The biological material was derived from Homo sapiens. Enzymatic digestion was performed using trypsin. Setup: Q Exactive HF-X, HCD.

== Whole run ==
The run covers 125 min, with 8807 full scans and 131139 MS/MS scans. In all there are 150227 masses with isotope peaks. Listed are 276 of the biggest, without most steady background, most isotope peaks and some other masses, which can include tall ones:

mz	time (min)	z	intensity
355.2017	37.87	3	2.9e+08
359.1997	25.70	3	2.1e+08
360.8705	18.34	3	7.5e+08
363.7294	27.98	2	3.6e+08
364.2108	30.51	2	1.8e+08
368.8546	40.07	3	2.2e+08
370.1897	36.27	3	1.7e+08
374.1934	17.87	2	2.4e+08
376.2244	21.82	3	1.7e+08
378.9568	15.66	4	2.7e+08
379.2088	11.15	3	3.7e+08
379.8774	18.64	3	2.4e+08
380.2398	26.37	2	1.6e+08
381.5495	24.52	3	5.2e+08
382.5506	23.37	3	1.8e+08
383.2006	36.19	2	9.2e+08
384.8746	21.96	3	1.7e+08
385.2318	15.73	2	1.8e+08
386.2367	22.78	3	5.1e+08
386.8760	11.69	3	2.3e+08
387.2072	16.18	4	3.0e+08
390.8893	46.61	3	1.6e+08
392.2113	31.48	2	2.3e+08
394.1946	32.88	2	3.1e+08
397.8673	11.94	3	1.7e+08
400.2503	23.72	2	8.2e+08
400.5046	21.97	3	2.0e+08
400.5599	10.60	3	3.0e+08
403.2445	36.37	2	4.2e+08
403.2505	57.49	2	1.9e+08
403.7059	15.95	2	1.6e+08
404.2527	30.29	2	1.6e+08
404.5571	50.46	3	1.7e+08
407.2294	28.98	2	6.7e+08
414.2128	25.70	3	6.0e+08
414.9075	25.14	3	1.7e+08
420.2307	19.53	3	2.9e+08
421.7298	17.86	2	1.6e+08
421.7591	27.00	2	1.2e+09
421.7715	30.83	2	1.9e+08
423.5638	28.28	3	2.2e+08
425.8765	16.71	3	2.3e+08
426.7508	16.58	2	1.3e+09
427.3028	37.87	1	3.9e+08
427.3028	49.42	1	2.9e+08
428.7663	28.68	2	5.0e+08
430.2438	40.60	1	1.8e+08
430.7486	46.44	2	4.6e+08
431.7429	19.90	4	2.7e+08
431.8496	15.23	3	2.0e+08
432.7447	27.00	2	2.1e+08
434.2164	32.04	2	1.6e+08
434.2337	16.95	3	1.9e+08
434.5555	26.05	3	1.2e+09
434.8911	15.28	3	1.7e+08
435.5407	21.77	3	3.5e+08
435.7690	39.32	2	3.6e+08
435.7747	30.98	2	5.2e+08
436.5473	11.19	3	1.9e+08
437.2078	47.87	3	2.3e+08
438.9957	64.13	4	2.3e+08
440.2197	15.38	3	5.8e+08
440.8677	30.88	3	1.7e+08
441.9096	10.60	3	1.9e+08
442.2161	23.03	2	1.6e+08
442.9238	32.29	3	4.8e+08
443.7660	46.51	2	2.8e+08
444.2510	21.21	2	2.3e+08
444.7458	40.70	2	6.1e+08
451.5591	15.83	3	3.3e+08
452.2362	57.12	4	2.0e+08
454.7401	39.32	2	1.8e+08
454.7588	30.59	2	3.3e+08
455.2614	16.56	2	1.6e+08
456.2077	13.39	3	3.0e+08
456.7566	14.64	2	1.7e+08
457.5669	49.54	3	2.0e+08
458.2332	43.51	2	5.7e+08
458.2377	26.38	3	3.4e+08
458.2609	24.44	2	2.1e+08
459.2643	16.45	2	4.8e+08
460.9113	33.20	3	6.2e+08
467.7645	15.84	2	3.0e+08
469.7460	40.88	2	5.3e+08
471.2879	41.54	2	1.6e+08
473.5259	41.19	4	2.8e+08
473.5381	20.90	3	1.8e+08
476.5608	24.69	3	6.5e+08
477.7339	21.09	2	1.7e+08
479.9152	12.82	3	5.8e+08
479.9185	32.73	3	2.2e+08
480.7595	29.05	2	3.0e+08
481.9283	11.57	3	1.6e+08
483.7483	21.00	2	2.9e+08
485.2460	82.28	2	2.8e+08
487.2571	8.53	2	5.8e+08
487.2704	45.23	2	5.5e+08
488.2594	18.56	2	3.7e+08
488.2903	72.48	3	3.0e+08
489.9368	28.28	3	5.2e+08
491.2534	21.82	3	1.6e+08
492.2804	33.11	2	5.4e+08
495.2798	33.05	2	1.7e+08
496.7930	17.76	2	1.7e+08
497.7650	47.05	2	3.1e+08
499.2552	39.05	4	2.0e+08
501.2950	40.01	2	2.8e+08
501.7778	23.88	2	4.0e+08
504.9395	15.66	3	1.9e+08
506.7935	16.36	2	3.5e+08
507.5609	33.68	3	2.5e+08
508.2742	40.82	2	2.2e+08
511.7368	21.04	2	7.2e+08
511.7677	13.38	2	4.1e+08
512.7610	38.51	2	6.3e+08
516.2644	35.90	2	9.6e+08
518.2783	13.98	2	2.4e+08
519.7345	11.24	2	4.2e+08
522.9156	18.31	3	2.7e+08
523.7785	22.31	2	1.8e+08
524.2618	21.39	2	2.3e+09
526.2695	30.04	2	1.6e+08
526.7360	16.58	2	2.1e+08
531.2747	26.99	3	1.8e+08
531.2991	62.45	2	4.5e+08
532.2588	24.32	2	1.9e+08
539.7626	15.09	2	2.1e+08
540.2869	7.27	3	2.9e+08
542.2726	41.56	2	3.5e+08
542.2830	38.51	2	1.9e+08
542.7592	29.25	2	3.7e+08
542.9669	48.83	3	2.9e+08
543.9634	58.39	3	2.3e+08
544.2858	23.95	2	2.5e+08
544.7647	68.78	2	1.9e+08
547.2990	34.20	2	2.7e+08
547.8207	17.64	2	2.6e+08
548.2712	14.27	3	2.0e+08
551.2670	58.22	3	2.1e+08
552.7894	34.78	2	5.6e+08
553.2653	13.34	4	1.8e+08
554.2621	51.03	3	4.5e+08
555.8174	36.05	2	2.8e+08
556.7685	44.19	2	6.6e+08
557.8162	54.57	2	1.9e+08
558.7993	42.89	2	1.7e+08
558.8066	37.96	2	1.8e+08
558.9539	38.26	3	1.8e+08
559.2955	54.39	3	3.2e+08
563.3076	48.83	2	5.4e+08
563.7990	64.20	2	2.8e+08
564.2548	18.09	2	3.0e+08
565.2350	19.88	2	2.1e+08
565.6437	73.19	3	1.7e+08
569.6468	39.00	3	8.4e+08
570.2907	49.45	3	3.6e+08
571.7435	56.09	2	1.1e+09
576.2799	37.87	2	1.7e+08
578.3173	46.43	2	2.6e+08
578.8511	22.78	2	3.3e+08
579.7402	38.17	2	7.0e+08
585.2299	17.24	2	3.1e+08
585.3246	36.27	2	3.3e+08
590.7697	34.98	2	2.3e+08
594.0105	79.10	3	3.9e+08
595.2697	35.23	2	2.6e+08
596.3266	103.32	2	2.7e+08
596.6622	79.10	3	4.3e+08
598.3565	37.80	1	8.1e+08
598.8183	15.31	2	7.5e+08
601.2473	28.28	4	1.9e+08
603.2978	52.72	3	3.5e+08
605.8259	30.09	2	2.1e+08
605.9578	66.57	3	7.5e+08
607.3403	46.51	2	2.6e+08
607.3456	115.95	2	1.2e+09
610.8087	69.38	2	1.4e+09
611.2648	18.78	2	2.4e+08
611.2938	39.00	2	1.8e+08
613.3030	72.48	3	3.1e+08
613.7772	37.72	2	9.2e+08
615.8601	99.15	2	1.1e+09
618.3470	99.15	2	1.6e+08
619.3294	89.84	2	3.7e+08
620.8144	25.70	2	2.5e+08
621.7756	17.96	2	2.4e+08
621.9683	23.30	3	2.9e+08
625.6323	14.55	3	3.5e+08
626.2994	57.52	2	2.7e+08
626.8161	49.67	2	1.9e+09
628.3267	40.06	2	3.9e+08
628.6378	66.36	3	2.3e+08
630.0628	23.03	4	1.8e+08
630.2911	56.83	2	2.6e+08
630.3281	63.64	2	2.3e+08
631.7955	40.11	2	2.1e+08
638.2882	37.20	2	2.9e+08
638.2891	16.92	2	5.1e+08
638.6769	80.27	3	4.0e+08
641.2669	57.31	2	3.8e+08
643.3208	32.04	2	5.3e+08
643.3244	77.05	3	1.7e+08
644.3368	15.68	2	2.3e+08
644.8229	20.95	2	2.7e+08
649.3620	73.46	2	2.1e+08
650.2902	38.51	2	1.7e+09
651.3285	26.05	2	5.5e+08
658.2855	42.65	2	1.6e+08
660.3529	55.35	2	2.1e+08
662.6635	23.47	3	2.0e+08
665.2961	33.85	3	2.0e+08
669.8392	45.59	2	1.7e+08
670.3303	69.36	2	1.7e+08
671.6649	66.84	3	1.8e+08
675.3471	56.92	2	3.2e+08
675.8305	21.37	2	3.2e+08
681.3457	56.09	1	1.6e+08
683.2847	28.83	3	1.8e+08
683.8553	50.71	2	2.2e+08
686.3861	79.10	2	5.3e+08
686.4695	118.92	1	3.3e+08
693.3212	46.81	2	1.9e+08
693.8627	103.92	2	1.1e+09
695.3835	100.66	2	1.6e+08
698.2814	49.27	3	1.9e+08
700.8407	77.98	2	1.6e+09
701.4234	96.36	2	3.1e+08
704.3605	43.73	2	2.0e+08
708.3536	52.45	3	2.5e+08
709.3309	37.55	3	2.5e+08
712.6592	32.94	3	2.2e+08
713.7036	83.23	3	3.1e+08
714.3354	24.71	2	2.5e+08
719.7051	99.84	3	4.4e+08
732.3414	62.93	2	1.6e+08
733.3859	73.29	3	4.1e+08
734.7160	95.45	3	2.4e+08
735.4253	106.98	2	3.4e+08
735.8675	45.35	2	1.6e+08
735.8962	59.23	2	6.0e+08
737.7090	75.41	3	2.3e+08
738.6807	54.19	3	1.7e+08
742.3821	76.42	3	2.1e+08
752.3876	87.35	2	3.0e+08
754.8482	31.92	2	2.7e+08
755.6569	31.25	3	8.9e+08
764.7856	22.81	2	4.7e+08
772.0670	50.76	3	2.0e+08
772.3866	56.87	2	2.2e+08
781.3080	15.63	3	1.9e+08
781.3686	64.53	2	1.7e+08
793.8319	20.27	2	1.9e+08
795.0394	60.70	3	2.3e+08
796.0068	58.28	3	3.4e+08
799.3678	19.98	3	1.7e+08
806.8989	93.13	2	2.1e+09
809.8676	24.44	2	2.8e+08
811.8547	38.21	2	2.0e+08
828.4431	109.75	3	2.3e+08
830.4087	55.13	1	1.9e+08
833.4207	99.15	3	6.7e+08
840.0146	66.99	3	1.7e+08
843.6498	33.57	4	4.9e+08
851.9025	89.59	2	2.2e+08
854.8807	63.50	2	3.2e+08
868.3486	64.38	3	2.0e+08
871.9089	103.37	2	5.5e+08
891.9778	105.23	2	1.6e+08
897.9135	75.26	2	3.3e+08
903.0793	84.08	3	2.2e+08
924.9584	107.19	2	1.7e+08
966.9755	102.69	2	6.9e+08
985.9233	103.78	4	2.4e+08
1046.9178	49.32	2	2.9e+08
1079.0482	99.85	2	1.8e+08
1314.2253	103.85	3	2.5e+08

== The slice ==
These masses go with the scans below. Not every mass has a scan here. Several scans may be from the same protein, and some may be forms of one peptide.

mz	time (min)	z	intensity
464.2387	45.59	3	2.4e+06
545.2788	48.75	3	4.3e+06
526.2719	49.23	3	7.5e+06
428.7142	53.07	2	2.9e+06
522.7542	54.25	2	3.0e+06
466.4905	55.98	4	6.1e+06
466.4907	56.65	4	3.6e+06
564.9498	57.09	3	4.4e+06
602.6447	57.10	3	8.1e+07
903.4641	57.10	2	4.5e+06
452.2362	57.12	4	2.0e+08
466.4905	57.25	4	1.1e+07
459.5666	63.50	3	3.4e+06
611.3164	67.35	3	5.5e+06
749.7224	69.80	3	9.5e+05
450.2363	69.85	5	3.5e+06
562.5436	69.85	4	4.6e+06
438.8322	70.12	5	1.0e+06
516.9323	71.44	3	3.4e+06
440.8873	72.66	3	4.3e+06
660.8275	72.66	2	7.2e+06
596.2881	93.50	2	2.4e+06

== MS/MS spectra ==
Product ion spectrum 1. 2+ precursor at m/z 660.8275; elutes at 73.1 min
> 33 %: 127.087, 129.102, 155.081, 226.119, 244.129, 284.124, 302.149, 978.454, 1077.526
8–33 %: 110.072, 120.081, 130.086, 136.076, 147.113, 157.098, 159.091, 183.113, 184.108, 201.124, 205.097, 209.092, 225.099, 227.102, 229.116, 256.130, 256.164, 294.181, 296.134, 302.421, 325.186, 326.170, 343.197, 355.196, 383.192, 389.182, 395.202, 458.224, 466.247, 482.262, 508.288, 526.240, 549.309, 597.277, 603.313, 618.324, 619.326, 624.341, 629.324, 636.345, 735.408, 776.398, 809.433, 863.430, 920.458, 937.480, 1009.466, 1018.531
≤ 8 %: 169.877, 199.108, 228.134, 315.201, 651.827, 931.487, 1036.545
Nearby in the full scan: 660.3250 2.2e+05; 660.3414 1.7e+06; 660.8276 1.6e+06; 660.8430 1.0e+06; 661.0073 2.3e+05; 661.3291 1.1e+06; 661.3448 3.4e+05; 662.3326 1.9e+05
Top hit: DKVN[+0.9840]SFFSTFK
Match confidence: 99%
Source protein: Apolipoprotein A-IV (APOA4, P06727)
Assigned peaks: 120.081 (immonium F), 129.102 (y1-H2O), 130.086 (y1-NH3), 147.113 (y1), 226.119 (b2-H2O), 227.102 (b2-NH3), 244.129 (b2), 294.181 (y2), 315.201 (a3), 325.186 (b3-H2O), 326.170 (b3-NH3), 343.197 (b3), 458.224 (b4), 482.262 (y4), 603.313 (y10^2), 629.324 (y5), 651.827 (p-H2O^2), 776.398 (y6), 863.430 (y7), 978.454 (y8), 1009.466 (b9-H2O), 1077.526 (y9)

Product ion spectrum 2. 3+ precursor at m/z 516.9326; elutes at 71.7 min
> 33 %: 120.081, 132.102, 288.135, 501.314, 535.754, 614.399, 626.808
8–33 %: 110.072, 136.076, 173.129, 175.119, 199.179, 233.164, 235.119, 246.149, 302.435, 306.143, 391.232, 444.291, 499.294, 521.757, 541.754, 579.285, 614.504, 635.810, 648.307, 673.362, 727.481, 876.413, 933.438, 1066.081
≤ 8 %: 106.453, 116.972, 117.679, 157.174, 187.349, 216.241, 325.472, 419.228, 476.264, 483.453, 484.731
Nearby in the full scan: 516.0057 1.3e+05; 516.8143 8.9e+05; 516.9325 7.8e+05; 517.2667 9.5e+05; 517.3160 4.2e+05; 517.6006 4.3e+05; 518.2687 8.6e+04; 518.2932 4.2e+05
Top hit: LGPHAGDVEGHLSFL
Match confidence: 99%
Source protein: Apolipoprotein A-IV (APOA4, P06727)
Assigned peaks: 110.072 (immonium H), 120.081 (immonium F), 132.102 (y1), 476.264 (b5), 535.754 (b11^2), 626.808 (b13-H2O^2), 635.810 (b13^2), 648.307 (b7), 673.362 (y6), 876.413 (b9), 933.438 (b10)

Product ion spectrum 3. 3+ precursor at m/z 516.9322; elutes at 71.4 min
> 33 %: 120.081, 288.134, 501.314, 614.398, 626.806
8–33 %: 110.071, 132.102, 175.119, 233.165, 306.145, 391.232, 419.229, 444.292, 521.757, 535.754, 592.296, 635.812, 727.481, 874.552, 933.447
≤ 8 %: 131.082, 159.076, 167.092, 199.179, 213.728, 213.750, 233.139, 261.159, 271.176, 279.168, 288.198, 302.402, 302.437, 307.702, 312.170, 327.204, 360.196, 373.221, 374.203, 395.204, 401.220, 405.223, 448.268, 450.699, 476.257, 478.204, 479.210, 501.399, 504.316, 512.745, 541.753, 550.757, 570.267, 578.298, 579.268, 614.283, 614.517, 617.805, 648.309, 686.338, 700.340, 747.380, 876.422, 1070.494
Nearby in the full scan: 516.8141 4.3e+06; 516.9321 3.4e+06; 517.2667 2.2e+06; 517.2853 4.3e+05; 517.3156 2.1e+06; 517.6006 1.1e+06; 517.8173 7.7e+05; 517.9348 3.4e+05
The same precursor as scan 2 and at about the same time. Recurring here: scan 2's b5, b7, b9, b10, b11^2, b13^2 and y1.
Top hit: LGPHAGDVEGHLSFL
Match confidence: 99%
Source protein: Apolipoprotein A-IV (APOA4, P06727)
Assigned peaks: 110.071 (immonium H), 120.081 (immonium F), 132.102 (y1), 261.159 (y2-H2O), 279.168 (y2), 395.204 (internal-GHLS), 405.223 (b4), 448.268 (a5), 476.257 (b5), 478.204 (internal-PHAGD), 535.754 (b11^2), 592.296 (b12^2), 626.806 (b13-H2O^2), 635.812 (b13^2), 648.309 (b7), 700.340 (b14-H2O^2), 747.380 (b8), 876.422 (b9), 933.447 (b10), 1070.494 (b11)

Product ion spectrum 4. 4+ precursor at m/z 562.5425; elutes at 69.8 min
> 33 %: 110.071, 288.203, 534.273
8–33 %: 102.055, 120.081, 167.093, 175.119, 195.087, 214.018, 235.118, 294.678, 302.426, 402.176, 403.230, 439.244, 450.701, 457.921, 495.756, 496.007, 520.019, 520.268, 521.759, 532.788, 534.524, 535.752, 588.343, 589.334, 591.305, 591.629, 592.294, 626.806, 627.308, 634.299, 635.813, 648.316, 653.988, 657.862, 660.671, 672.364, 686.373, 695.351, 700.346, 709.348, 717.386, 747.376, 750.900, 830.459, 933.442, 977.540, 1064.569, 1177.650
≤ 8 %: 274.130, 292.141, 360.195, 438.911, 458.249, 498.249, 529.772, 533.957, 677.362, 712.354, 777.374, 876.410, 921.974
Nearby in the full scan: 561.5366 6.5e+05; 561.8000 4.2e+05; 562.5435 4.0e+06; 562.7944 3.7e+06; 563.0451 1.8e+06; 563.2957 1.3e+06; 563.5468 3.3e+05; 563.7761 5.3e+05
Relative to scan 2, the neutral mass is about 698.36 Da heavier. Shared peaks include that scan's b7, b9, b10, b11^2 and b13^2. Shifted by that mass: that scan's y1 to 830.459 (y6 here).
Top hit: LGPHAGDVEGHLSFLEK[+57.0215]DLR
Match confidence: 90%
Source protein: Apolipoprotein A-IV (APOA4, P06727)
Assigned peaks: 102.055 (immonium E), 110.071 (immonium H), 120.081 (immonium F), 167.093 (internal-GH-CO), 175.119 (y1), 195.087 (internal-GH), 235.118 (internal-PH), 288.203 (y2), 292.141 (internal-GPH), 294.678 (y4^2), 403.230 (y3), 438.911 (y10^3), 439.244 (y10^3 iso1), 457.921 (y11^3), 458.249 (b5-H2O), 495.756 (y17^4), 496.007 (y17^4 iso1), 520.019 (y18^4), 520.268 (y18^4 iso1), 532.788 (y8^2), 533.957 (y13^3), 534.273 (y19^4), 534.524 (y19^4 iso1), 535.752 (b11^2), 588.343 (y4), 589.334 (y9^2), 591.305 (y15^3), 592.294 (b12^2), 626.806 (b13-H2O^2), 627.308 (b13-H2O^2 iso1), 635.813 (b13^2), 648.316 (b7), 653.988 (b18^3), 657.862 (y10^2), 660.671 (y17^3), 677.362 (y11-H2O^2), 686.373 (y11^2), 700.346 (b14-H2O^2), 709.348 (b14^2), 717.386 (y5), 747.376 (b8), 750.900 (y12^2), 830.459 (y6), 876.410 (b9), 921.974 (y16^2), 933.442 (b10), 977.540 (y7), 1064.569 (y8), 1177.650 (y9)

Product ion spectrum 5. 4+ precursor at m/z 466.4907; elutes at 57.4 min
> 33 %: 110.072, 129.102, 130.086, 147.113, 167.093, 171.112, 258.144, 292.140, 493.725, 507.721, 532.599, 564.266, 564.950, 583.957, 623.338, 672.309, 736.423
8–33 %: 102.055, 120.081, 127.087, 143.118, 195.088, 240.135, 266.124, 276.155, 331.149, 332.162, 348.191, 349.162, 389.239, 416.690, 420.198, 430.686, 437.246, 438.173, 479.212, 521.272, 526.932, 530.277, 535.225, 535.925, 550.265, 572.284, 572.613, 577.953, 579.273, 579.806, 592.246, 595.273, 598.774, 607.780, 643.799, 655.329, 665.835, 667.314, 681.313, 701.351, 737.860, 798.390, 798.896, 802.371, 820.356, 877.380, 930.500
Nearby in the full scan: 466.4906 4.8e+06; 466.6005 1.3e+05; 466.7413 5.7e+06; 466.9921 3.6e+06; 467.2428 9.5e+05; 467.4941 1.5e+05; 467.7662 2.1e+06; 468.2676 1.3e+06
Top hit: LGPH[+57.0215]AGDVEGHLSFLEK
Match confidence: 65%
Alternative assignments: [+57.0215]-LGPHAGDVEGHLSFLEK [20%]
The doubt is over which residue is modified.
Source protein: Apolipoprotein A-IV (APOA4, P06727)
Assigned peaks for the leading candidate: 102.055 (immonium E), 110.072 (immonium H), 120.081 (immonium F), 129.102 (y1-H2O), 130.086 (y1-NH3), 143.118 (a2), 147.113 (y1), 167.093 (internal-GH-CO), 171.112 (b2), 195.088 (internal-GH), 258.144 (y2-H2O), 266.124 (internal-H[+57.0215]A), 276.155 (y2), 292.140 (internal-PH[+57.0215]), 348.191 (internal-LSF), 349.162 (internal-GPH[+57.0215]), 389.239 (y3), 420.198 (internal-GPH[+57.0215]A), 437.246 (y7^2), 438.173 (internal-H[+57.0215]AGD), 521.272 (y9-H2O^2), 530.277 (y9^2), 532.599 (y14^3), 535.225 (internal-PH[+57.0215]AGD), 564.266 (b11^2), 564.950 (y15^3), 579.806 (y10^2), 583.957 (y16^3), 623.338 (y5), 665.835 (y12^2), 701.351 (y13^2), 736.423 (y6), 737.860 (b14^2), 798.390 (y14^2), 798.896 (y14^2 iso1), 930.500 (y8)

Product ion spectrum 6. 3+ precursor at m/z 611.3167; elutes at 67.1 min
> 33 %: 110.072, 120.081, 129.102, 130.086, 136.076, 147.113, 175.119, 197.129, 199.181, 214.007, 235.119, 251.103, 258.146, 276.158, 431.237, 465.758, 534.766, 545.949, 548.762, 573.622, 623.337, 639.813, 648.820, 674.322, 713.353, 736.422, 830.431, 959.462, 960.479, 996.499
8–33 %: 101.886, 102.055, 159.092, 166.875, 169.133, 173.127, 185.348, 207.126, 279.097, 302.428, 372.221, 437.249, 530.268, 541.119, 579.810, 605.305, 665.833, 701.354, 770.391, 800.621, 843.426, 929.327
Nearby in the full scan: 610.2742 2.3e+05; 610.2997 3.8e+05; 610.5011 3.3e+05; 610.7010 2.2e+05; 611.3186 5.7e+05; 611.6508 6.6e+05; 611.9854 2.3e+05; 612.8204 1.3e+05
Top hit: [+26.0157]-LGPHAGDVEGHLSFLEK
Match confidence: 90%
Source protein: Apolipoprotein A-IV (APOA4, P06727)
Assigned peaks: 102.055 (immonium E), 110.072 (immonium H), 120.081 (immonium F), 129.102 (y1-H2O), 130.086 (y1-NH3), 147.113 (y1), 169.133 (a2), 197.129 (b2), 207.126 (internal-PH-CO), 235.119 (internal-PH), 258.146 (y2-H2O), 276.158 (y2), 431.237 (b4), 437.249 (y7^2), 465.758 (y8^2), 530.268 (y9^2), 548.762 (b11^2), 579.810 (y10^2), 605.305 (b12^2), 623.337 (y5), 639.813 (b13-H2O^2), 648.820 (b13^2), 665.833 (y12^2), 674.322 (b7), 701.354 (y13^2), 713.353 (b14-H2O^2), 736.422 (y6), 843.426 (b16^2), 959.462 (b10)

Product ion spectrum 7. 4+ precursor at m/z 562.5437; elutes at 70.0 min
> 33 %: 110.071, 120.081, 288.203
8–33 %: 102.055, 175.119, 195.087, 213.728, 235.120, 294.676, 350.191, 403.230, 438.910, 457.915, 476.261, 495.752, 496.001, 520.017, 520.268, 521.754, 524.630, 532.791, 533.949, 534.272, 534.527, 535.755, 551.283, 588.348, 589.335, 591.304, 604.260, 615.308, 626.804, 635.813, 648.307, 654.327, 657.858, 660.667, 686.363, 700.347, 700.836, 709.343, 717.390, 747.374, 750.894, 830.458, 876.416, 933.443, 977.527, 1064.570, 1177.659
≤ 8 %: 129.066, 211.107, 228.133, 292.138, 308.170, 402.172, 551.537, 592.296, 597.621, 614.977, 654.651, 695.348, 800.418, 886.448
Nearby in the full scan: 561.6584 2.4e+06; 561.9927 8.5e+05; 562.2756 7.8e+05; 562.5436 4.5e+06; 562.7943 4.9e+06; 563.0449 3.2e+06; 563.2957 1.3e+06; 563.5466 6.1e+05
Same precursor as scan 4 and at about the same time. The peaks in common include that scan's y11^3, y12^2, y13^3, y15^3, y17^3, y17^4, y18^4 and y19^4.
Top hit: LGPHAGDVEGHLSFLEK[+57.0215]DLR
Match confidence: 90%
Source protein: Apolipoprotein A-IV (APOA4, P06727)
Assigned peaks: 102.055 (immonium E), 110.071 (immonium H), 120.081 (immonium F), 129.066 (internal-AG), 175.119 (y1), 195.087 (internal-GH), 235.120 (internal-PH), 288.203 (y2), 292.138 (internal-GPH), 294.676 (y4^2), 308.170 (internal-GHL), 350.191 (y5-H2O^2), 403.230 (y3), 438.910 (y10^3), 457.915 (y11^3), 476.261 (b5), 495.752 (y17^4), 496.001 (y17^4 iso1), 520.017 (y18^4), 520.268 (y18^4 iso1), 532.791 (y8^2), 533.949 (y13^3), 534.272 (y19^4), 534.527 (y19^4 iso1), 535.755 (b11^2), 588.348 (y4), 589.335 (y9^2), 591.304 (y15^3), 592.296 (b12^2), 614.977 (y16^3), 615.308 (y16^3 iso1), 626.804 (b13-H2O^2), 635.813 (b13^2), 648.307 (b7), 657.858 (y10^2), 660.667 (y17^3), 686.363 (y11^2), 700.347 (b14-H2O^2), 709.343 (b14^2), 717.390 (y5), 747.374 (b8), 750.894 (y12^2), 800.418 (y13^2), 830.458 (y6), 876.416 (b9), 886.448 (y15^2), 933.443 (b10), 977.527 (y7), 1064.570 (y8), 1177.659 (y9)

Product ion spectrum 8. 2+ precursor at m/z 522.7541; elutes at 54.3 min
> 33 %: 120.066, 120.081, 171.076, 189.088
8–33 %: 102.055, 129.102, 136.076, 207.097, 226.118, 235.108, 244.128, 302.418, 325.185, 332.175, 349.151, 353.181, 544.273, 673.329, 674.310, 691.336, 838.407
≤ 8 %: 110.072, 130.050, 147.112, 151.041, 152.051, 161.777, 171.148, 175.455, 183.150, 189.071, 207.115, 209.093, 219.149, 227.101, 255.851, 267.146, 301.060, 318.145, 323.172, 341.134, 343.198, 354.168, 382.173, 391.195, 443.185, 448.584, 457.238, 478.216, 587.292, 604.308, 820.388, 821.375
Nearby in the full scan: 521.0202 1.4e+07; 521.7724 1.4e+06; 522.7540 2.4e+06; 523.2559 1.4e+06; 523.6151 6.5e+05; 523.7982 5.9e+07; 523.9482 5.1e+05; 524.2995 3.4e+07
Top hit: DKVNSFFST
Match confidence: 99%
Source protein: Apolipoprotein A-IV (APOA4, P06727)
Assigned peaks: 102.055 (y1-H2O), 120.066 (y1), 120.081 (immonium F), 189.088 (y2-H2O), 207.097 (y2), 226.118 (b2-H2O), 227.101 (b2-NH3), 235.108 (internal-SF), 244.128 (b2), 325.185 (b3-H2O), 343.198 (b3), 349.151 (internal-NSF), 354.168 (y3), 382.173 (internal-SFF), 457.238 (b4), 544.273 (b5), 673.329 (b6-H2O), 674.310 (b6-NH3), 691.336 (b6), 820.388 (b7-H2O), 821.375 (b7-NH3), 838.407 (b7)

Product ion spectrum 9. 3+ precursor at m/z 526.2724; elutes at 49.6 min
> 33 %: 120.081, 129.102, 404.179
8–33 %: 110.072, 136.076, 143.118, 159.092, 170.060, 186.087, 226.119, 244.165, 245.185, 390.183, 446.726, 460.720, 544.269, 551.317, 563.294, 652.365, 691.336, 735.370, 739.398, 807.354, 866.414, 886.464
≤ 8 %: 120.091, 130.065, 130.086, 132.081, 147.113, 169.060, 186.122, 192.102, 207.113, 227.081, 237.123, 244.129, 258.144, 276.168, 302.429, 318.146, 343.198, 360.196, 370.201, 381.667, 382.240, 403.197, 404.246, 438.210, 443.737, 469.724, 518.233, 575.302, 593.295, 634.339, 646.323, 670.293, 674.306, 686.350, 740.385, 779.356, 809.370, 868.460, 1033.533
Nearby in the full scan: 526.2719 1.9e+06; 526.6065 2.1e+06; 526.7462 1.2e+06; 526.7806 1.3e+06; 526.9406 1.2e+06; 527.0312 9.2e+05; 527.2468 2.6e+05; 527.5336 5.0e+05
Relative to scan 8, the neutral mass is about 532.30 Da heavier. Shared peaks include that scan's b2, b3, b5 and b6. Shifted by that mass: scan 8's y1 to 652.365 (y5 here), y2 to 739.398 (y6 here), y3 to 886.464 (y7 here).
Top hit: DKVNSFFSTFKEK
Match confidence: 99%
Source protein: Apolipoprotein A-IV (APOA4, P06727)
Assigned peaks: 120.081 (immonium F), 129.102 (y1-H2O), 130.086 (y1-NH3), 147.113 (y1), 226.119 (b2-H2O), 244.129 (b2), 258.144 (y2-H2O), 276.168 (y4^2), 343.198 (b3), 370.201 (y6^2), 404.246 (y3), 443.737 (y7^2), 544.269 (b5), 551.317 (y4), 652.365 (y5), 674.306 (b6-NH3), 691.336 (b6), 739.398 (y6), 868.460 (y7-H2O), 886.464 (y7), 1033.533 (y8)

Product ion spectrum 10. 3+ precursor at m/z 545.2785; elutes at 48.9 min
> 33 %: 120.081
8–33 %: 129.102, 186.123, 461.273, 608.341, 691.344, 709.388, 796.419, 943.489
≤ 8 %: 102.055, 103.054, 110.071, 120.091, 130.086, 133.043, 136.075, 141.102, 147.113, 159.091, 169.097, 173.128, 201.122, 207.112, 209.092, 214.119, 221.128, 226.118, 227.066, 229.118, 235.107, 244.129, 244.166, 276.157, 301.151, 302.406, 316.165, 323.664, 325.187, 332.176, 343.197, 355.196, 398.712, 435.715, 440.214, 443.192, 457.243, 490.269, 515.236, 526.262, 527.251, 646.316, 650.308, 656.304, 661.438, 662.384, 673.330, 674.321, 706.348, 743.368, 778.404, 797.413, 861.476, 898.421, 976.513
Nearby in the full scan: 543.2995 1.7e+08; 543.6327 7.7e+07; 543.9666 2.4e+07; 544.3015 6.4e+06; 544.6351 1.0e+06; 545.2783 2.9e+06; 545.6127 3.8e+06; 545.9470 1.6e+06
Relative to scan 9, this peptide measures about 57.02 Da heavier. The peaks in common include scan 9's b2, b3, b6 and y1. Moved by the same mass, divided by the ion's charge: scan 9's y3 to 461.273, y4 to 608.341, y5 to 709.388, y6 to 796.419, y6^2 to 398.712.
Top hit: DKVNSFFSTFK[+57.0215]EK
Match confidence: 90%
Source protein: Apolipoprotein A-IV (APOA4, P06727)
Assigned peaks: 102.055 (immonium E), 120.081 (immonium F), 129.102 (y1-H2O), 130.086 (y1-NH3), 147.113 (y1), 186.123 (internal-VN-CO), 207.112 (internal-SF-CO), 214.119 (internal-VN), 226.118 (b2-H2O), 235.107 (internal-SF), 244.129 (b2), 276.157 (y2), 301.151 (internal-VNS), 325.187 (b3-H2O), 343.197 (b3), 355.196 (y5^2), 398.712 (y6^2), 440.214 (b4-NH3), 457.243 (b4), 461.273 (y3), 526.262 (b5-H2O), 527.251 (b5-NH3), 608.341 (y4), 646.316 (y10^2), 673.330 (b6-H2O), 674.321 (b6-NH3), 691.344 (b6), 709.388 (y5), 778.404 (y6-H2O), 796.419 (y6), 943.489 (y7)

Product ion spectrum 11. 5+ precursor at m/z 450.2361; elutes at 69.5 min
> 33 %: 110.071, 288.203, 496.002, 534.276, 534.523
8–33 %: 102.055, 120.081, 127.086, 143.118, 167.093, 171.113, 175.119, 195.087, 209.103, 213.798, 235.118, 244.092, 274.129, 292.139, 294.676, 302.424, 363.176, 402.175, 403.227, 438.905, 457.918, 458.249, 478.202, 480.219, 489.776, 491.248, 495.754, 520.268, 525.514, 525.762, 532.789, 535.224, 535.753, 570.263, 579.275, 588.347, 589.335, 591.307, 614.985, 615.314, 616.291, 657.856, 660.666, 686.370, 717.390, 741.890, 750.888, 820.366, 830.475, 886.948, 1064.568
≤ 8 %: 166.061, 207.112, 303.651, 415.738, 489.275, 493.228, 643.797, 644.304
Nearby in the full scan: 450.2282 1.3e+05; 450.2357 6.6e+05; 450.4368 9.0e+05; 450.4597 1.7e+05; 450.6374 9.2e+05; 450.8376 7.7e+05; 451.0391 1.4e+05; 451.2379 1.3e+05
The same neutral mass as scan 7, in a different charge state. The peaks in common include that scan's y10^2, y10^3, y11^2, y11^3, y12^2, y15^3, y16^3 and y17^3.
Top hit: LGPHAGDVEGHLSFLEK[+57.0215]DLR
Match confidence: 90%
Source protein: Apolipoprotein A-IV (APOA4, P06727)
Assigned peaks: 102.055 (immonium E), 110.071 (immonium H), 120.081 (immonium F), 143.118 (a2), 167.093 (internal-GH-CO), 171.113 (b2), 175.119 (y1), 195.087 (internal-GH), 209.103 (internal-HA), 235.118 (internal-PH), 244.092 (internal-AGD), 288.203 (y2), 292.139 (internal-GPH), 294.676 (y4^2), 363.176 (internal-GPHA), 403.227 (y3), 415.738 (y6^2), 438.905 (y10^3), 457.918 (y11^3), 458.249 (b5-H2O), 478.202 (internal-PHAGD), 489.275 (y7^2), 532.789 (y8^2), 535.753 (b11^2), 588.347 (y4), 589.335 (y9^2), 591.307 (y15^3), 614.985 (y16^3), 657.856 (y10^2), 660.666 (y17^3), 686.370 (y11^2), 717.390 (y5), 741.890 (y12-H2O^2), 750.888 (y12^2), 830.475 (y6), 1064.568 (y8)

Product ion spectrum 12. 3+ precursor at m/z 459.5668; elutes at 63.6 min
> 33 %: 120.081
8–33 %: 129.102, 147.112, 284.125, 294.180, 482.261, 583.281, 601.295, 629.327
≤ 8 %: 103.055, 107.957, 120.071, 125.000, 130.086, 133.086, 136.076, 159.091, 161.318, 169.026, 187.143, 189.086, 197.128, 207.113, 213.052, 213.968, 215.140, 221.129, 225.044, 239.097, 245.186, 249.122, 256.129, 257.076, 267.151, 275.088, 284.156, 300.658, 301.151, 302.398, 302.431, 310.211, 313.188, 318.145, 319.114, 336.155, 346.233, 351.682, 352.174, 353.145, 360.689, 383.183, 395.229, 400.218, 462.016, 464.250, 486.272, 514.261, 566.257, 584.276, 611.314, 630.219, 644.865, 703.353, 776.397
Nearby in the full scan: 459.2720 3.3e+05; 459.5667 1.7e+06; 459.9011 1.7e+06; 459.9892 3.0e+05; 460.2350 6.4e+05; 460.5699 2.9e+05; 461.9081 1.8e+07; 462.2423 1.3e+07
Compared with scan 1, this peptide measures about 56.04 Da heavier. The peaks in common include that scan's y1, y2, y4, y5 and y6. Shifted by that mass: scan 1's b4 to 514.261.
Top hit: DK[+57.0215]VNSFFSTFK
Match confidence: 55%
Alternative assignments: [+57.0215]-DKVNSFFSTFK [15%]
The doubt is over which residue is modified.
Source protein: Apolipoprotein A-IV (APOA4, P06727), if the peptide is right
Assigned peaks for the leading candidate: 120.081 (immonium F), 129.102 (y1-H2O), 130.086 (y1-NH3), 147.112 (y1), 189.086 (internal-ST), 249.122 (b4-NH3^2), 284.125 (b2-NH3), 294.180 (y2), 301.151 (b2), 318.145 (internal-FST-H2O), 336.155 (internal-FST), 395.229 (y3), 400.218 (b3), 464.250 (y4-H2O), 482.261 (y4), 514.261 (b4), 583.281 (b5-H2O), 601.295 (b5), 611.314 (y5-H2O), 629.327 (y5), 776.397 (y6)

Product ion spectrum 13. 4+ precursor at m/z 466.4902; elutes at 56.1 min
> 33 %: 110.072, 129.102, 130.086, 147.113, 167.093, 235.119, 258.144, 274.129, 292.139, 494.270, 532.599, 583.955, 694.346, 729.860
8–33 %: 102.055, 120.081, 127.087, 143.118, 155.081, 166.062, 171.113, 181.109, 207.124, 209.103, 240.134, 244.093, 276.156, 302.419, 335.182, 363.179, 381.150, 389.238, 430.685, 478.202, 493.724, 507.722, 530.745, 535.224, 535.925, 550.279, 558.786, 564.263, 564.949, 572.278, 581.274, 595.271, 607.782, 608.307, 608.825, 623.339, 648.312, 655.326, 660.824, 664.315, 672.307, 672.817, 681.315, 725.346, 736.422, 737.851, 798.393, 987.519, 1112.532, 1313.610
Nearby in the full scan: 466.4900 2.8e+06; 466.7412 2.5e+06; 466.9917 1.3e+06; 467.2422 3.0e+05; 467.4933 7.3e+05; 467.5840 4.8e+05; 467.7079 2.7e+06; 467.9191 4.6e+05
Relative to scan 6, the neutral mass is about 31.00 Da heavier. The peaks in common include that scan's y1, y2, y5 and y6. Moved by the same mass, divided by the ion's charge: scan 6's b11^2 to 564.263, b13^2 to 664.315.
Top hit: LGPHAGDVEGH[+57.0215]LSFLEK
Match confidence: 75%
Source protein: Apolipoprotein A-IV (APOA4, P06727), if the peptide is right
Assigned peaks: 102.055 (immonium E), 110.072 (immonium H), 120.081 (immonium F), 127.087 (internal-GP-CO), 129.102 (y1-H2O), 130.086 (y1-NH3), 143.118 (a2), 147.113 (y1), 155.081 (internal-GP), 171.113 (b2), 181.109 (internal-HA-CO), 207.124 (internal-PH-CO), 209.103 (internal-HA), 235.119 (internal-PH), 244.093 (internal-AGD), 258.144 (y2-H2O), 276.156 (y2), 292.139 (internal-GPH), 363.179 (internal-GPHA), 381.150 (internal-EGH[+57.0215]), 389.238 (y3), 478.202 (internal-PHAGD), 494.270 (y8^2), 532.599 (y14^3), 550.279 (y9-NH3^2), 558.786 (y9^2), 564.263 (b11^2), 564.949 (y15^3), 583.955 (y16^3), 623.339 (y5), 648.312 (b7), 655.326 (b13-H2O^2), 664.315 (b13^2), 694.346 (y12^2), 729.860 (y13^2), 736.422 (y6), 737.851 (b14^2), 798.393 (y14^2), 987.519 (y8)

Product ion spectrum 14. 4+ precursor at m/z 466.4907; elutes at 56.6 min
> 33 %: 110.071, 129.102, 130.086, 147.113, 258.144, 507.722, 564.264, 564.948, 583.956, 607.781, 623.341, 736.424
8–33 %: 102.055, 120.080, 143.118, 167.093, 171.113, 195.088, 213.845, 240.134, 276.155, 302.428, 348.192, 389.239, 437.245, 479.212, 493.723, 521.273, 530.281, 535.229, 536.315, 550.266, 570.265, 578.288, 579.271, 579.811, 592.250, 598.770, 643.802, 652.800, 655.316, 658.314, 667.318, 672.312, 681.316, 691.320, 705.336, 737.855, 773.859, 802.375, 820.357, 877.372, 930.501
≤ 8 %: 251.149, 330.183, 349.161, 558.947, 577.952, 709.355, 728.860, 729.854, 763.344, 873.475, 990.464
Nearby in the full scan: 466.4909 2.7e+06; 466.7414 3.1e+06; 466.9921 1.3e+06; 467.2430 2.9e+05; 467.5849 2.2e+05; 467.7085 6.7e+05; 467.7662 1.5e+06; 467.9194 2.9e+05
Top hit: LGPH[+57.0215]AGDVEGHLSFLEK
Match confidence: 40%
Alternative assignments: [+57.0215]-LGPHAGDVEGHLSFLEK [20%]; LGPHAGD[+57.0215]VEGHLSFLEK [10%]
The doubt is over which residue is modified.
Source protein: Apolipoprotein A-IV (APOA4, P06727), if the peptide is right
Assigned peaks for the leading candidate: 102.055 (immonium E), 110.071 (immonium H), 120.080 (immonium F), 129.102 (y1-H2O), 130.086 (y1-NH3), 143.118 (a2), 147.113 (y1), 167.093 (internal-GH-CO), 171.113 (b2), 195.088 (internal-GH), 251.149 (internal-HL), 258.144 (y2-H2O), 276.155 (y2), 330.183 (internal-LSF-H2O), 348.192 (internal-LSF), 349.161 (internal-GPH[+57.0215]), 389.239 (y3), 437.245 (y7^2), 521.273 (y9-H2O^2), 530.281 (y9^2), 535.229 (internal-PH[+57.0215]AGD), 564.264 (b11^2), 564.948 (y15^3), 579.811 (y10^2), 583.956 (y16^3), 623.341 (y5), 655.316 (b13-H2O^2), 705.336 (b7), 736.424 (y6), 737.855 (b14^2), 873.475 (y7), 930.501 (y8), 990.464 (b10)

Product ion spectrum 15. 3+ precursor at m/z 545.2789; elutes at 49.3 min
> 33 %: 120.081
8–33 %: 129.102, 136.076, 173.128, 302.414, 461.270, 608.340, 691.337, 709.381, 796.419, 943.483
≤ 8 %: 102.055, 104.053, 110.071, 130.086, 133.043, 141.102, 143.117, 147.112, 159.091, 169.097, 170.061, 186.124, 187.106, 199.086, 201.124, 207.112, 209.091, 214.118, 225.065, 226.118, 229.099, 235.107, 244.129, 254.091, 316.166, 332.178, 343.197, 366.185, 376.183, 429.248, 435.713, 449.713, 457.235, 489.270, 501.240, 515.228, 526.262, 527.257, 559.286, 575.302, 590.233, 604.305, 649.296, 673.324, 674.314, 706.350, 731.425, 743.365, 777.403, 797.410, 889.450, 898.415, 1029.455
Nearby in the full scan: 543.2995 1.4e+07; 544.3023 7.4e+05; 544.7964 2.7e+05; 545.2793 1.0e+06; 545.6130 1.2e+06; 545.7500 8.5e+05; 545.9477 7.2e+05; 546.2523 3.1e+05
Same precursor as scan 10 and at about the same time. The peaks in common include that scan's b4, b6, y1, y3, y4, y5, y6 and y7.
Top hit: DKVNSFFSTFK[+57.0215]EK
Match confidence: 65%
Alternative assignments: DKVNSFFSTFKE[+57.0215]K [10%]
The doubt is over which residue is modified.
Source protein: Apolipoprotein A-IV (APOA4, P06727), if the peptide is right
Assigned peaks for the leading candidate: 102.055 (immonium E), 120.081 (immonium F), 129.102 (y1-H2O), 130.086 (y1-NH3), 147.112 (y1), 186.124 (internal-VN-CO), 207.112 (internal-SF-CO), 214.118 (internal-VN), 226.118 (b2-H2O), 235.107 (internal-SF), 244.129 (b2), 343.197 (b3), 457.235 (b4), 461.270 (y3), 526.262 (b5-H2O), 608.340 (y4), 673.324 (b6-H2O), 674.314 (b6-NH3), 691.337 (b6), 709.381 (y5), 796.419 (y6), 943.483 (y7)

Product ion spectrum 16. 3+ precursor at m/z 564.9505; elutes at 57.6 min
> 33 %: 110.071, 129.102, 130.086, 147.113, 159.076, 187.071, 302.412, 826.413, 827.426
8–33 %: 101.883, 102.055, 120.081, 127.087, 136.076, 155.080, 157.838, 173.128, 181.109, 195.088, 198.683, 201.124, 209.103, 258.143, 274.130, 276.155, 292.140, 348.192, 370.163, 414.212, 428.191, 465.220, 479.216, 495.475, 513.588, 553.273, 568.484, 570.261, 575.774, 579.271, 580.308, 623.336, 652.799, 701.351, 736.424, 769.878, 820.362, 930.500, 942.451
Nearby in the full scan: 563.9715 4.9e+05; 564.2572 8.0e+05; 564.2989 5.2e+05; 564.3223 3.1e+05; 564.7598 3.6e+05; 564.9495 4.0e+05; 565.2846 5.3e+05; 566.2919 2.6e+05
Against scan 6, this peptide measures about 139.10 Da lighter. Recurring here: scan 6's y1, y2, y5, y6 and y13^2. Shifted by that mass, divided by the ion's charge: that scan's b4 to 292.140 (b3 here), b10 to 820.362 (b9 here), b11^2 to 479.216 (b10^2 here), b13^2 to 579.271 (b12^2 here).
Top hit: GPHAGDVEGHLSFLEK
Match confidence: 99%
Source protein: Apolipoprotein A-IV (APOA4, P06727)
Assigned peaks: 102.055 (immonium E), 110.071 (immonium H), 120.081 (immonium F), 127.087 (a2), 129.102 (y1-H2O), 130.086 (y1-NH3), 147.113 (y1), 155.080 (b2), 159.076 (internal-EG-CO), 173.128 (internal-LS-CO), 181.109 (internal-HA-CO), 187.071 (internal-EG), 195.088 (internal-GH), 201.124 (internal-LS), 209.103 (internal-HA), 258.143 (y2-H2O), 274.130 (b3-H2O), 276.155 (y2), 292.140 (b3), 348.192 (internal-LSF), 479.216 (b10^2), 513.588 (y14^3), 570.261 (b12-H2O^2), 579.271 (b12^2), 623.336 (y5), 652.799 (b13^2), 701.351 (y13^2), 736.424 (y6), 769.878 (y14^2), 820.362 (b9), 930.500 (y8)

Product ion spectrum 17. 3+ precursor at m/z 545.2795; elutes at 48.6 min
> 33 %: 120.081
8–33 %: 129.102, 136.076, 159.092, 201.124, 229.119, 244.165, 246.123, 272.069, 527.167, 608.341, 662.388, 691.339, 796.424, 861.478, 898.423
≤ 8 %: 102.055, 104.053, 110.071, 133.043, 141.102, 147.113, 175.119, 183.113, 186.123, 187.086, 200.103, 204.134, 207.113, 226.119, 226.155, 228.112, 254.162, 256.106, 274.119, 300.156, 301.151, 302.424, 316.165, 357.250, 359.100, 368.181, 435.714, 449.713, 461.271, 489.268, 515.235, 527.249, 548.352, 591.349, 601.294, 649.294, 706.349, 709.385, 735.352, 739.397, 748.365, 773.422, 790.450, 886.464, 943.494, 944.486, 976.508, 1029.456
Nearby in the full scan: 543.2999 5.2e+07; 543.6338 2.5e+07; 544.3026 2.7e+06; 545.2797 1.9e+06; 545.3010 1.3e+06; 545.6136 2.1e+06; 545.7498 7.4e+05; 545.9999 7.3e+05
Same precursor as scan 10 and at about the same time. Shared peaks include that scan's b6, y1, y3, y4, y5, y6 and y7.
Top hit: DKVNSFFSTFK[+57.0215]EK
Match confidence: 60%
Alternative assignments: DKVNSFFSTFKE[+57.0215]K [5%]
The doubt is over which residue is modified.
Source protein: Apolipoprotein A-IV (APOA4, P06727), if the peptide is right
Assigned peaks for the leading candidate: 102.055 (immonium E), 120.081 (immonium F), 129.102 (y1-H2O), 147.113 (y1), 226.119 (b2-H2O), 301.151 (internal-VNS), 461.271 (y3), 527.249 (b5-NH3), 608.341 (y4), 691.339 (b6), 709.385 (y5), 735.352 (b12-H2O^2), 796.424 (y6), 943.494 (y7)

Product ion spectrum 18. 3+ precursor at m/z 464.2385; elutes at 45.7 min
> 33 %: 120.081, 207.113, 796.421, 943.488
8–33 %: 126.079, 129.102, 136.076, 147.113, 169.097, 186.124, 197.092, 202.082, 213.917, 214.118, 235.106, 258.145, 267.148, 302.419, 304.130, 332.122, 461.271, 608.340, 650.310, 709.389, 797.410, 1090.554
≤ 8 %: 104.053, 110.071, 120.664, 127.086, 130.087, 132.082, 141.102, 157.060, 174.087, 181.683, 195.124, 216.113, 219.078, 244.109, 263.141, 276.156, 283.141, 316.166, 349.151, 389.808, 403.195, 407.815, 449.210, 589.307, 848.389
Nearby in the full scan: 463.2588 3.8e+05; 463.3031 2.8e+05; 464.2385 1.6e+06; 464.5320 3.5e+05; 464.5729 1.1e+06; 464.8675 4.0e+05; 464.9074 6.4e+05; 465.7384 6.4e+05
Against scan 10, this peptide measures about 243.12 Da lighter. The peaks in common include that scan's y1, y2, y3, y4, y5, y6 and y7. Moved by the same mass: that scan's b4 to 214.118 (b2 here).
Top hit: VNSFFSTFK[+57.0215]EK
Match confidence: 75%
Source protein: Apolipoprotein A-IV (APOA4, P06727), if the peptide is right
Assigned peaks: 120.081 (immonium F), 129.102 (y1-H2O), 130.087 (y1-NH3), 147.113 (y1), 174.087 (internal-NS-CO), 186.124 (a2), 197.092 (b2-NH3), 202.082 (internal-NS), 207.113 (internal-SF-CO), 214.118 (b2), 235.106 (internal-SF), 258.145 (y2-H2O), 276.156 (y2), 283.141 (b3-H2O), 349.151 (internal-NSF), 461.271 (y3), 608.340 (y4), 709.389 (y5), 796.421 (y6), 943.488 (y7), 1090.554 (y8)

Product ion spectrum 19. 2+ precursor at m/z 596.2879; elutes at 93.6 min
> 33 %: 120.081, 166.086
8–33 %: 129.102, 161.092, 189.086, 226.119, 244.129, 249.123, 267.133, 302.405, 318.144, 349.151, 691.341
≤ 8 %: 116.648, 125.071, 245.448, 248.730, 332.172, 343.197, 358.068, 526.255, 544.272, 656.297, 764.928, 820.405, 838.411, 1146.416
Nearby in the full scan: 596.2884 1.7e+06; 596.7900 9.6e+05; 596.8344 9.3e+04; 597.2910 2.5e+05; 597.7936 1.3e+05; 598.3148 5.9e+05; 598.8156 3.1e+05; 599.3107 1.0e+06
Against scan 8, the neutral mass is about 147.07 Da heavier. The peaks in common include scan 8's b2, b3, b5, b6 and b7. Moved by the same mass: that scan's y1 to 267.133 (y2 here).
Top hit: DKVNSFFSTF
Match confidence: 99%
Source protein: Apolipoprotein A-IV (APOA4, P06727)
Assigned peaks: 120.081 (immonium F), 161.092 (internal-ST-CO), 166.086 (y1), 189.086 (internal-ST), 226.119 (b2-H2O), 244.129 (b2), 249.123 (y2-H2O), 267.133 (y2), 343.197 (b3), 349.151 (internal-NSF), 544.272 (b5), 691.341 (b6), 820.405 (b7-H2O), 838.411 (b7)

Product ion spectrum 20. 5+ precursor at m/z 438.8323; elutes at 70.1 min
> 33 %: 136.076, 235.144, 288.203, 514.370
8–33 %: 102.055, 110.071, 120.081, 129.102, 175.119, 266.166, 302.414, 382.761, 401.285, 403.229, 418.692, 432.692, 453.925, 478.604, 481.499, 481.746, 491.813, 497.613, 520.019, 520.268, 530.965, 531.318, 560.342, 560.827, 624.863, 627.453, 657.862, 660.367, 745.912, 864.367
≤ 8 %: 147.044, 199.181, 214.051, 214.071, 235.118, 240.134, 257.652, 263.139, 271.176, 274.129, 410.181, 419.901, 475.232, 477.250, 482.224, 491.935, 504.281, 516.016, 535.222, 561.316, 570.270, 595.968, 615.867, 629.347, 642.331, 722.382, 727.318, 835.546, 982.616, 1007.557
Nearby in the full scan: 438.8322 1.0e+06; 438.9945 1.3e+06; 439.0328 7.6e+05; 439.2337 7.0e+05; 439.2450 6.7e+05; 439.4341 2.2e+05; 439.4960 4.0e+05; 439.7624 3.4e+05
Compared with scan 4, this peptide measures about 57.02 Da lighter. Recurring here: that scan's y1, y2 and y3. Shifted by that mass, divided by the ion's charge: that scan's y4 to 531.318, y4^2 to 266.166, y5 to 660.367, y8 to 1007.557, y8^2 to 504.281.
Top hit: LGPHAGDVEGHLSFLEKDLR
Match confidence: 99%
Source protein: Apolipoprotein A-IV (APOA4, P06727)
Assigned peaks: 102.055 (immonium E), 110.071 (immonium H), 120.081 (immonium F), 175.119 (y1), 257.652 (y4-NH3^2), 266.166 (y4^2), 271.176 (y2-NH3), 288.203 (y2), 403.229 (y3), 419.901 (y10^3), 504.281 (y8^2), 531.318 (y4), 560.827 (y9^2), 595.968 (y16^3), 629.347 (y10^2), 657.862 (y11^2), 660.367 (y5), 722.382 (y12^2), 1007.557 (y8)
Apparently also in the isolation window: YVGGQEHFAHLLILR (4+), giving 263.139 (b2), 401.285 (y3), 514.370 (y4), 627.453 (y5), 835.546 (y7), 982.616 (y8)

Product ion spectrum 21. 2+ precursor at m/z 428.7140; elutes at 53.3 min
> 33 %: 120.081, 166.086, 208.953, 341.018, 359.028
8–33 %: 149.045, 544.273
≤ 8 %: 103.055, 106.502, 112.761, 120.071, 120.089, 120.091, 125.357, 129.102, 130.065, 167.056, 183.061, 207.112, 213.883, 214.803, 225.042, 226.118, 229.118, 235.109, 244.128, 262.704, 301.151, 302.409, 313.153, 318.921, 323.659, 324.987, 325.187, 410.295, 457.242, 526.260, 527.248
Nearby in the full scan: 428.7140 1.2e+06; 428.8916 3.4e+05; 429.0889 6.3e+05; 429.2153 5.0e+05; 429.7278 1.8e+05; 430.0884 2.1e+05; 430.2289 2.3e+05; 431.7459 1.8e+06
Against scan 8, the neutral mass is about 188.08 Da lighter. Recurring here: scan 8's b2, b4 and b5. Moved by the same mass: that scan's y3 to 166.086 (y1 here).
Top hit: DKVNSFF
Match confidence: 95%
Source protein: Apolipoprotein A-IV (APOA4, P06727)
Assigned peaks: 120.081 (immonium F), 166.086 (y1), 207.112 (internal-SF-CO), 226.118 (b2-H2O), 235.109 (internal-SF), 244.128 (b2), 301.151 (internal-VNS), 313.153 (y2), 325.187 (b3-H2O), 457.242 (b4), 526.260 (b5-H2O), 527.248 (b5-NH3), 544.273 (b5)

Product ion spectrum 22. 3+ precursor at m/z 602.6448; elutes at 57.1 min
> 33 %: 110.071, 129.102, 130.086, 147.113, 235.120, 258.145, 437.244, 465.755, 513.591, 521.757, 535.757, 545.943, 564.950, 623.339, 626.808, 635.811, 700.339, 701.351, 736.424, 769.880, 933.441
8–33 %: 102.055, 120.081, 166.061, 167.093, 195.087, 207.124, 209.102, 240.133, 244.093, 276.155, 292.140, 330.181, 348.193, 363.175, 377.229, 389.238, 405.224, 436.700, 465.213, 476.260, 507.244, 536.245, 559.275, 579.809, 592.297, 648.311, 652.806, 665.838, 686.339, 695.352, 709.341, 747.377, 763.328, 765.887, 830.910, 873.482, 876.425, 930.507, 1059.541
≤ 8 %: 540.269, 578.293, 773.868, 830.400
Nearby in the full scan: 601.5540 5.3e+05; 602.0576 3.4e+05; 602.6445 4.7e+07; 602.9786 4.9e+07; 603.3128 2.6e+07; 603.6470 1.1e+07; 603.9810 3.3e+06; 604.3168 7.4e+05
Against scan 6, the neutral mass is about 26.02 Da lighter. Recurring here: scan 6's y2, y5, y6, y7^2, y8^2, y10^2, y12^2 and y13^2. Moved by the same mass, divided by the ion's charge: that scan's b4 to 405.224, b7 to 648.311, b10 to 933.441, b11^2 to 535.757, b12^2 to 592.297.
Top hit: LGPHAGDVEGHLSFLEK
Match confidence: 99%
Source protein: Apolipoprotein A-IV (APOA4, P06727)
Assigned peaks: 102.055 (immonium E), 110.071 (immonium H), 120.081 (immonium F), 129.102 (y1-H2O), 130.086 (y1-NH3), 147.113 (y1), 167.093 (internal-GH-CO), 195.087 (internal-GH), 207.124 (internal-PH-CO), 209.102 (internal-HA), 235.120 (internal-PH), 244.093 (internal-AGD), 258.145 (y2-H2O), 276.155 (y2), 292.140 (internal-GPH), 330.181 (internal-LSF-H2O), 348.193 (internal-LSF), 363.175 (internal-GPHA), 377.229 (a4), 389.238 (y3), 405.224 (b4), 437.244 (y7^2), 465.755 (y8^2), 476.260 (b5), 513.591 (y14^3), 521.757 (y9-NH3^2), 535.757 (b11^2), 545.943 (y15^3), 564.950 (y16^3), 579.809 (y10^2), 592.297 (b12^2), 623.339 (y5), 626.808 (b13-H2O^2), 635.811 (b13^2), 648.311 (b7), 665.838 (y12^2), 700.339 (b14-H2O^2), 701.351 (y13^2), 709.341 (b14^2), 736.424 (y6), 747.377 (b8), 765.887 (b15^2), 769.880 (y14^2), 830.400 (b16^2), 873.482 (y7), 876.425 (b9), 930.507 (y8), 933.441 (b10), 1059.541 (y9)

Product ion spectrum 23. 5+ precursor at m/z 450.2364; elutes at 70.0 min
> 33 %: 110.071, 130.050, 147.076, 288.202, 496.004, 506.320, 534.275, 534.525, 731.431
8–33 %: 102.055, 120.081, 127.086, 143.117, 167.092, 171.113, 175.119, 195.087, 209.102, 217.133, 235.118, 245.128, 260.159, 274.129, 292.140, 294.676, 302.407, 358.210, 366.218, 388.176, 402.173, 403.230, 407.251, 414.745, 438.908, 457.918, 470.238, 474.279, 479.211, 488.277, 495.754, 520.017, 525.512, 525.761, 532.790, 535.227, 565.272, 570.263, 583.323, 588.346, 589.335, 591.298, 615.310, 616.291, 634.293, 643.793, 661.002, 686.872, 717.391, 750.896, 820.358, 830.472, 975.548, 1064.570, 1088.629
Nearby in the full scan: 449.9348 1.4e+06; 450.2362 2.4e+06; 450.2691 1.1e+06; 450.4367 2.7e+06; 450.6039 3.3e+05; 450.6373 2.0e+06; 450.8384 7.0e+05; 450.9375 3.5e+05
The same neutral mass as scan 7, at another charge and at about the same time. Shared peaks include scan 7's y6, y8, y8^2, y9^2, y10^3, y11^3, y12^2 and y15^3.
Top hit: LGPHAGDVEGHLSFLEK[+57.0215]DLR
Match confidence: 90%
Source protein: Apolipoprotein A-IV (APOA4, P06727)
Assigned peaks: 102.055 (immonium E), 110.071 (immonium H), 120.081 (immonium F), 143.117 (a2), 171.113 (b2), 175.119 (y1), 288.202 (y2), 292.140 (internal-GPH), 294.676 (y4^2), 403.230 (y3), 438.908 (y10^3), 457.918 (y11^3), 532.790 (y8^2), 588.346 (y4), 589.335 (y9^2), 591.298 (y15^3), 717.391 (y5), 750.896 (y12^2), 830.472 (y6), 1064.570 (y8)

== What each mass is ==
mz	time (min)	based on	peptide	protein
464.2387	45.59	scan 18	VNSFFSTFK[+57.0215]EK (uncertain)	APOA4, if the peptide is right
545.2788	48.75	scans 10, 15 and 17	DKVNSFFSTFK[+57.0215]EK	APOA4
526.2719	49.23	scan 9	DKVNSFFSTFKEK	APOA4
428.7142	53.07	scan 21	DKVNSFF	APOA4
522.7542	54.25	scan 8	DKVNSFFST	APOA4
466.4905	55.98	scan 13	LGPHAGDVEGH[+57.0215]LSFLEK (uncertain)	APOA4, if the peptide is right
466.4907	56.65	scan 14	LGPH[+57.0215]AGDVEGHLSFLEK (only a guess)	APOA4, if the peptide is right
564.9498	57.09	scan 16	GPHAGDVEGHLSFLEK	APOA4
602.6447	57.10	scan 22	LGPHAGDVEGHLSFLEK	APOA4
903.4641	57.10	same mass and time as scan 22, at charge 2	LGPHAGDVEGHLSFLEK	APOA4
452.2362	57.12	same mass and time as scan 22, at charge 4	LGPHAGDVEGHLSFLEK	APOA4
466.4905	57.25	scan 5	LGPH[+57.0215]AGDVEGHLSFLEK (site uncertain)	APOA4
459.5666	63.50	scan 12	DK[+57.0215]VNSFFSTFK (uncertain)	APOA4, if the peptide is right
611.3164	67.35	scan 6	[+26.0157]-LGPHAGDVEGHLSFLEK	APOA4
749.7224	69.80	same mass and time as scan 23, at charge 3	LGPHAGDVEGHLSFLEK[+57.0215]DLR	APOA4
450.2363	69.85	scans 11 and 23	LGPHAGDVEGHLSFLEK[+57.0215]DLR	APOA4
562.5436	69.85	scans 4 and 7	LGPHAGDVEGHLSFLEK[+57.0215]DLR	APOA4
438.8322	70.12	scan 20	LGPHAGDVEGHLSFLEKDLR	APOA4
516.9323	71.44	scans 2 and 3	LGPHAGDVEGHLSFL	APOA4
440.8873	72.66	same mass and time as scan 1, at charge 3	DKVN[+0.9840]SFFSTFK	APOA4
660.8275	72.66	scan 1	DKVN[+0.9840]SFFSTFK	APOA4
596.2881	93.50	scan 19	DKVNSFFSTF	APOA4

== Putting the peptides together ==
- Scans 1, 2, 3, 4, 5, 6, 7, 8, 9, 10, 11, 16, 19, 20, 21, 22 and 23: 9 peptides of Apolipoprotein A-IV (APOA4, P06727). These scans cover residues 329-361 of its 396 residues. Scans 12, 13, 14, 15, 17 and 18 may belong here too.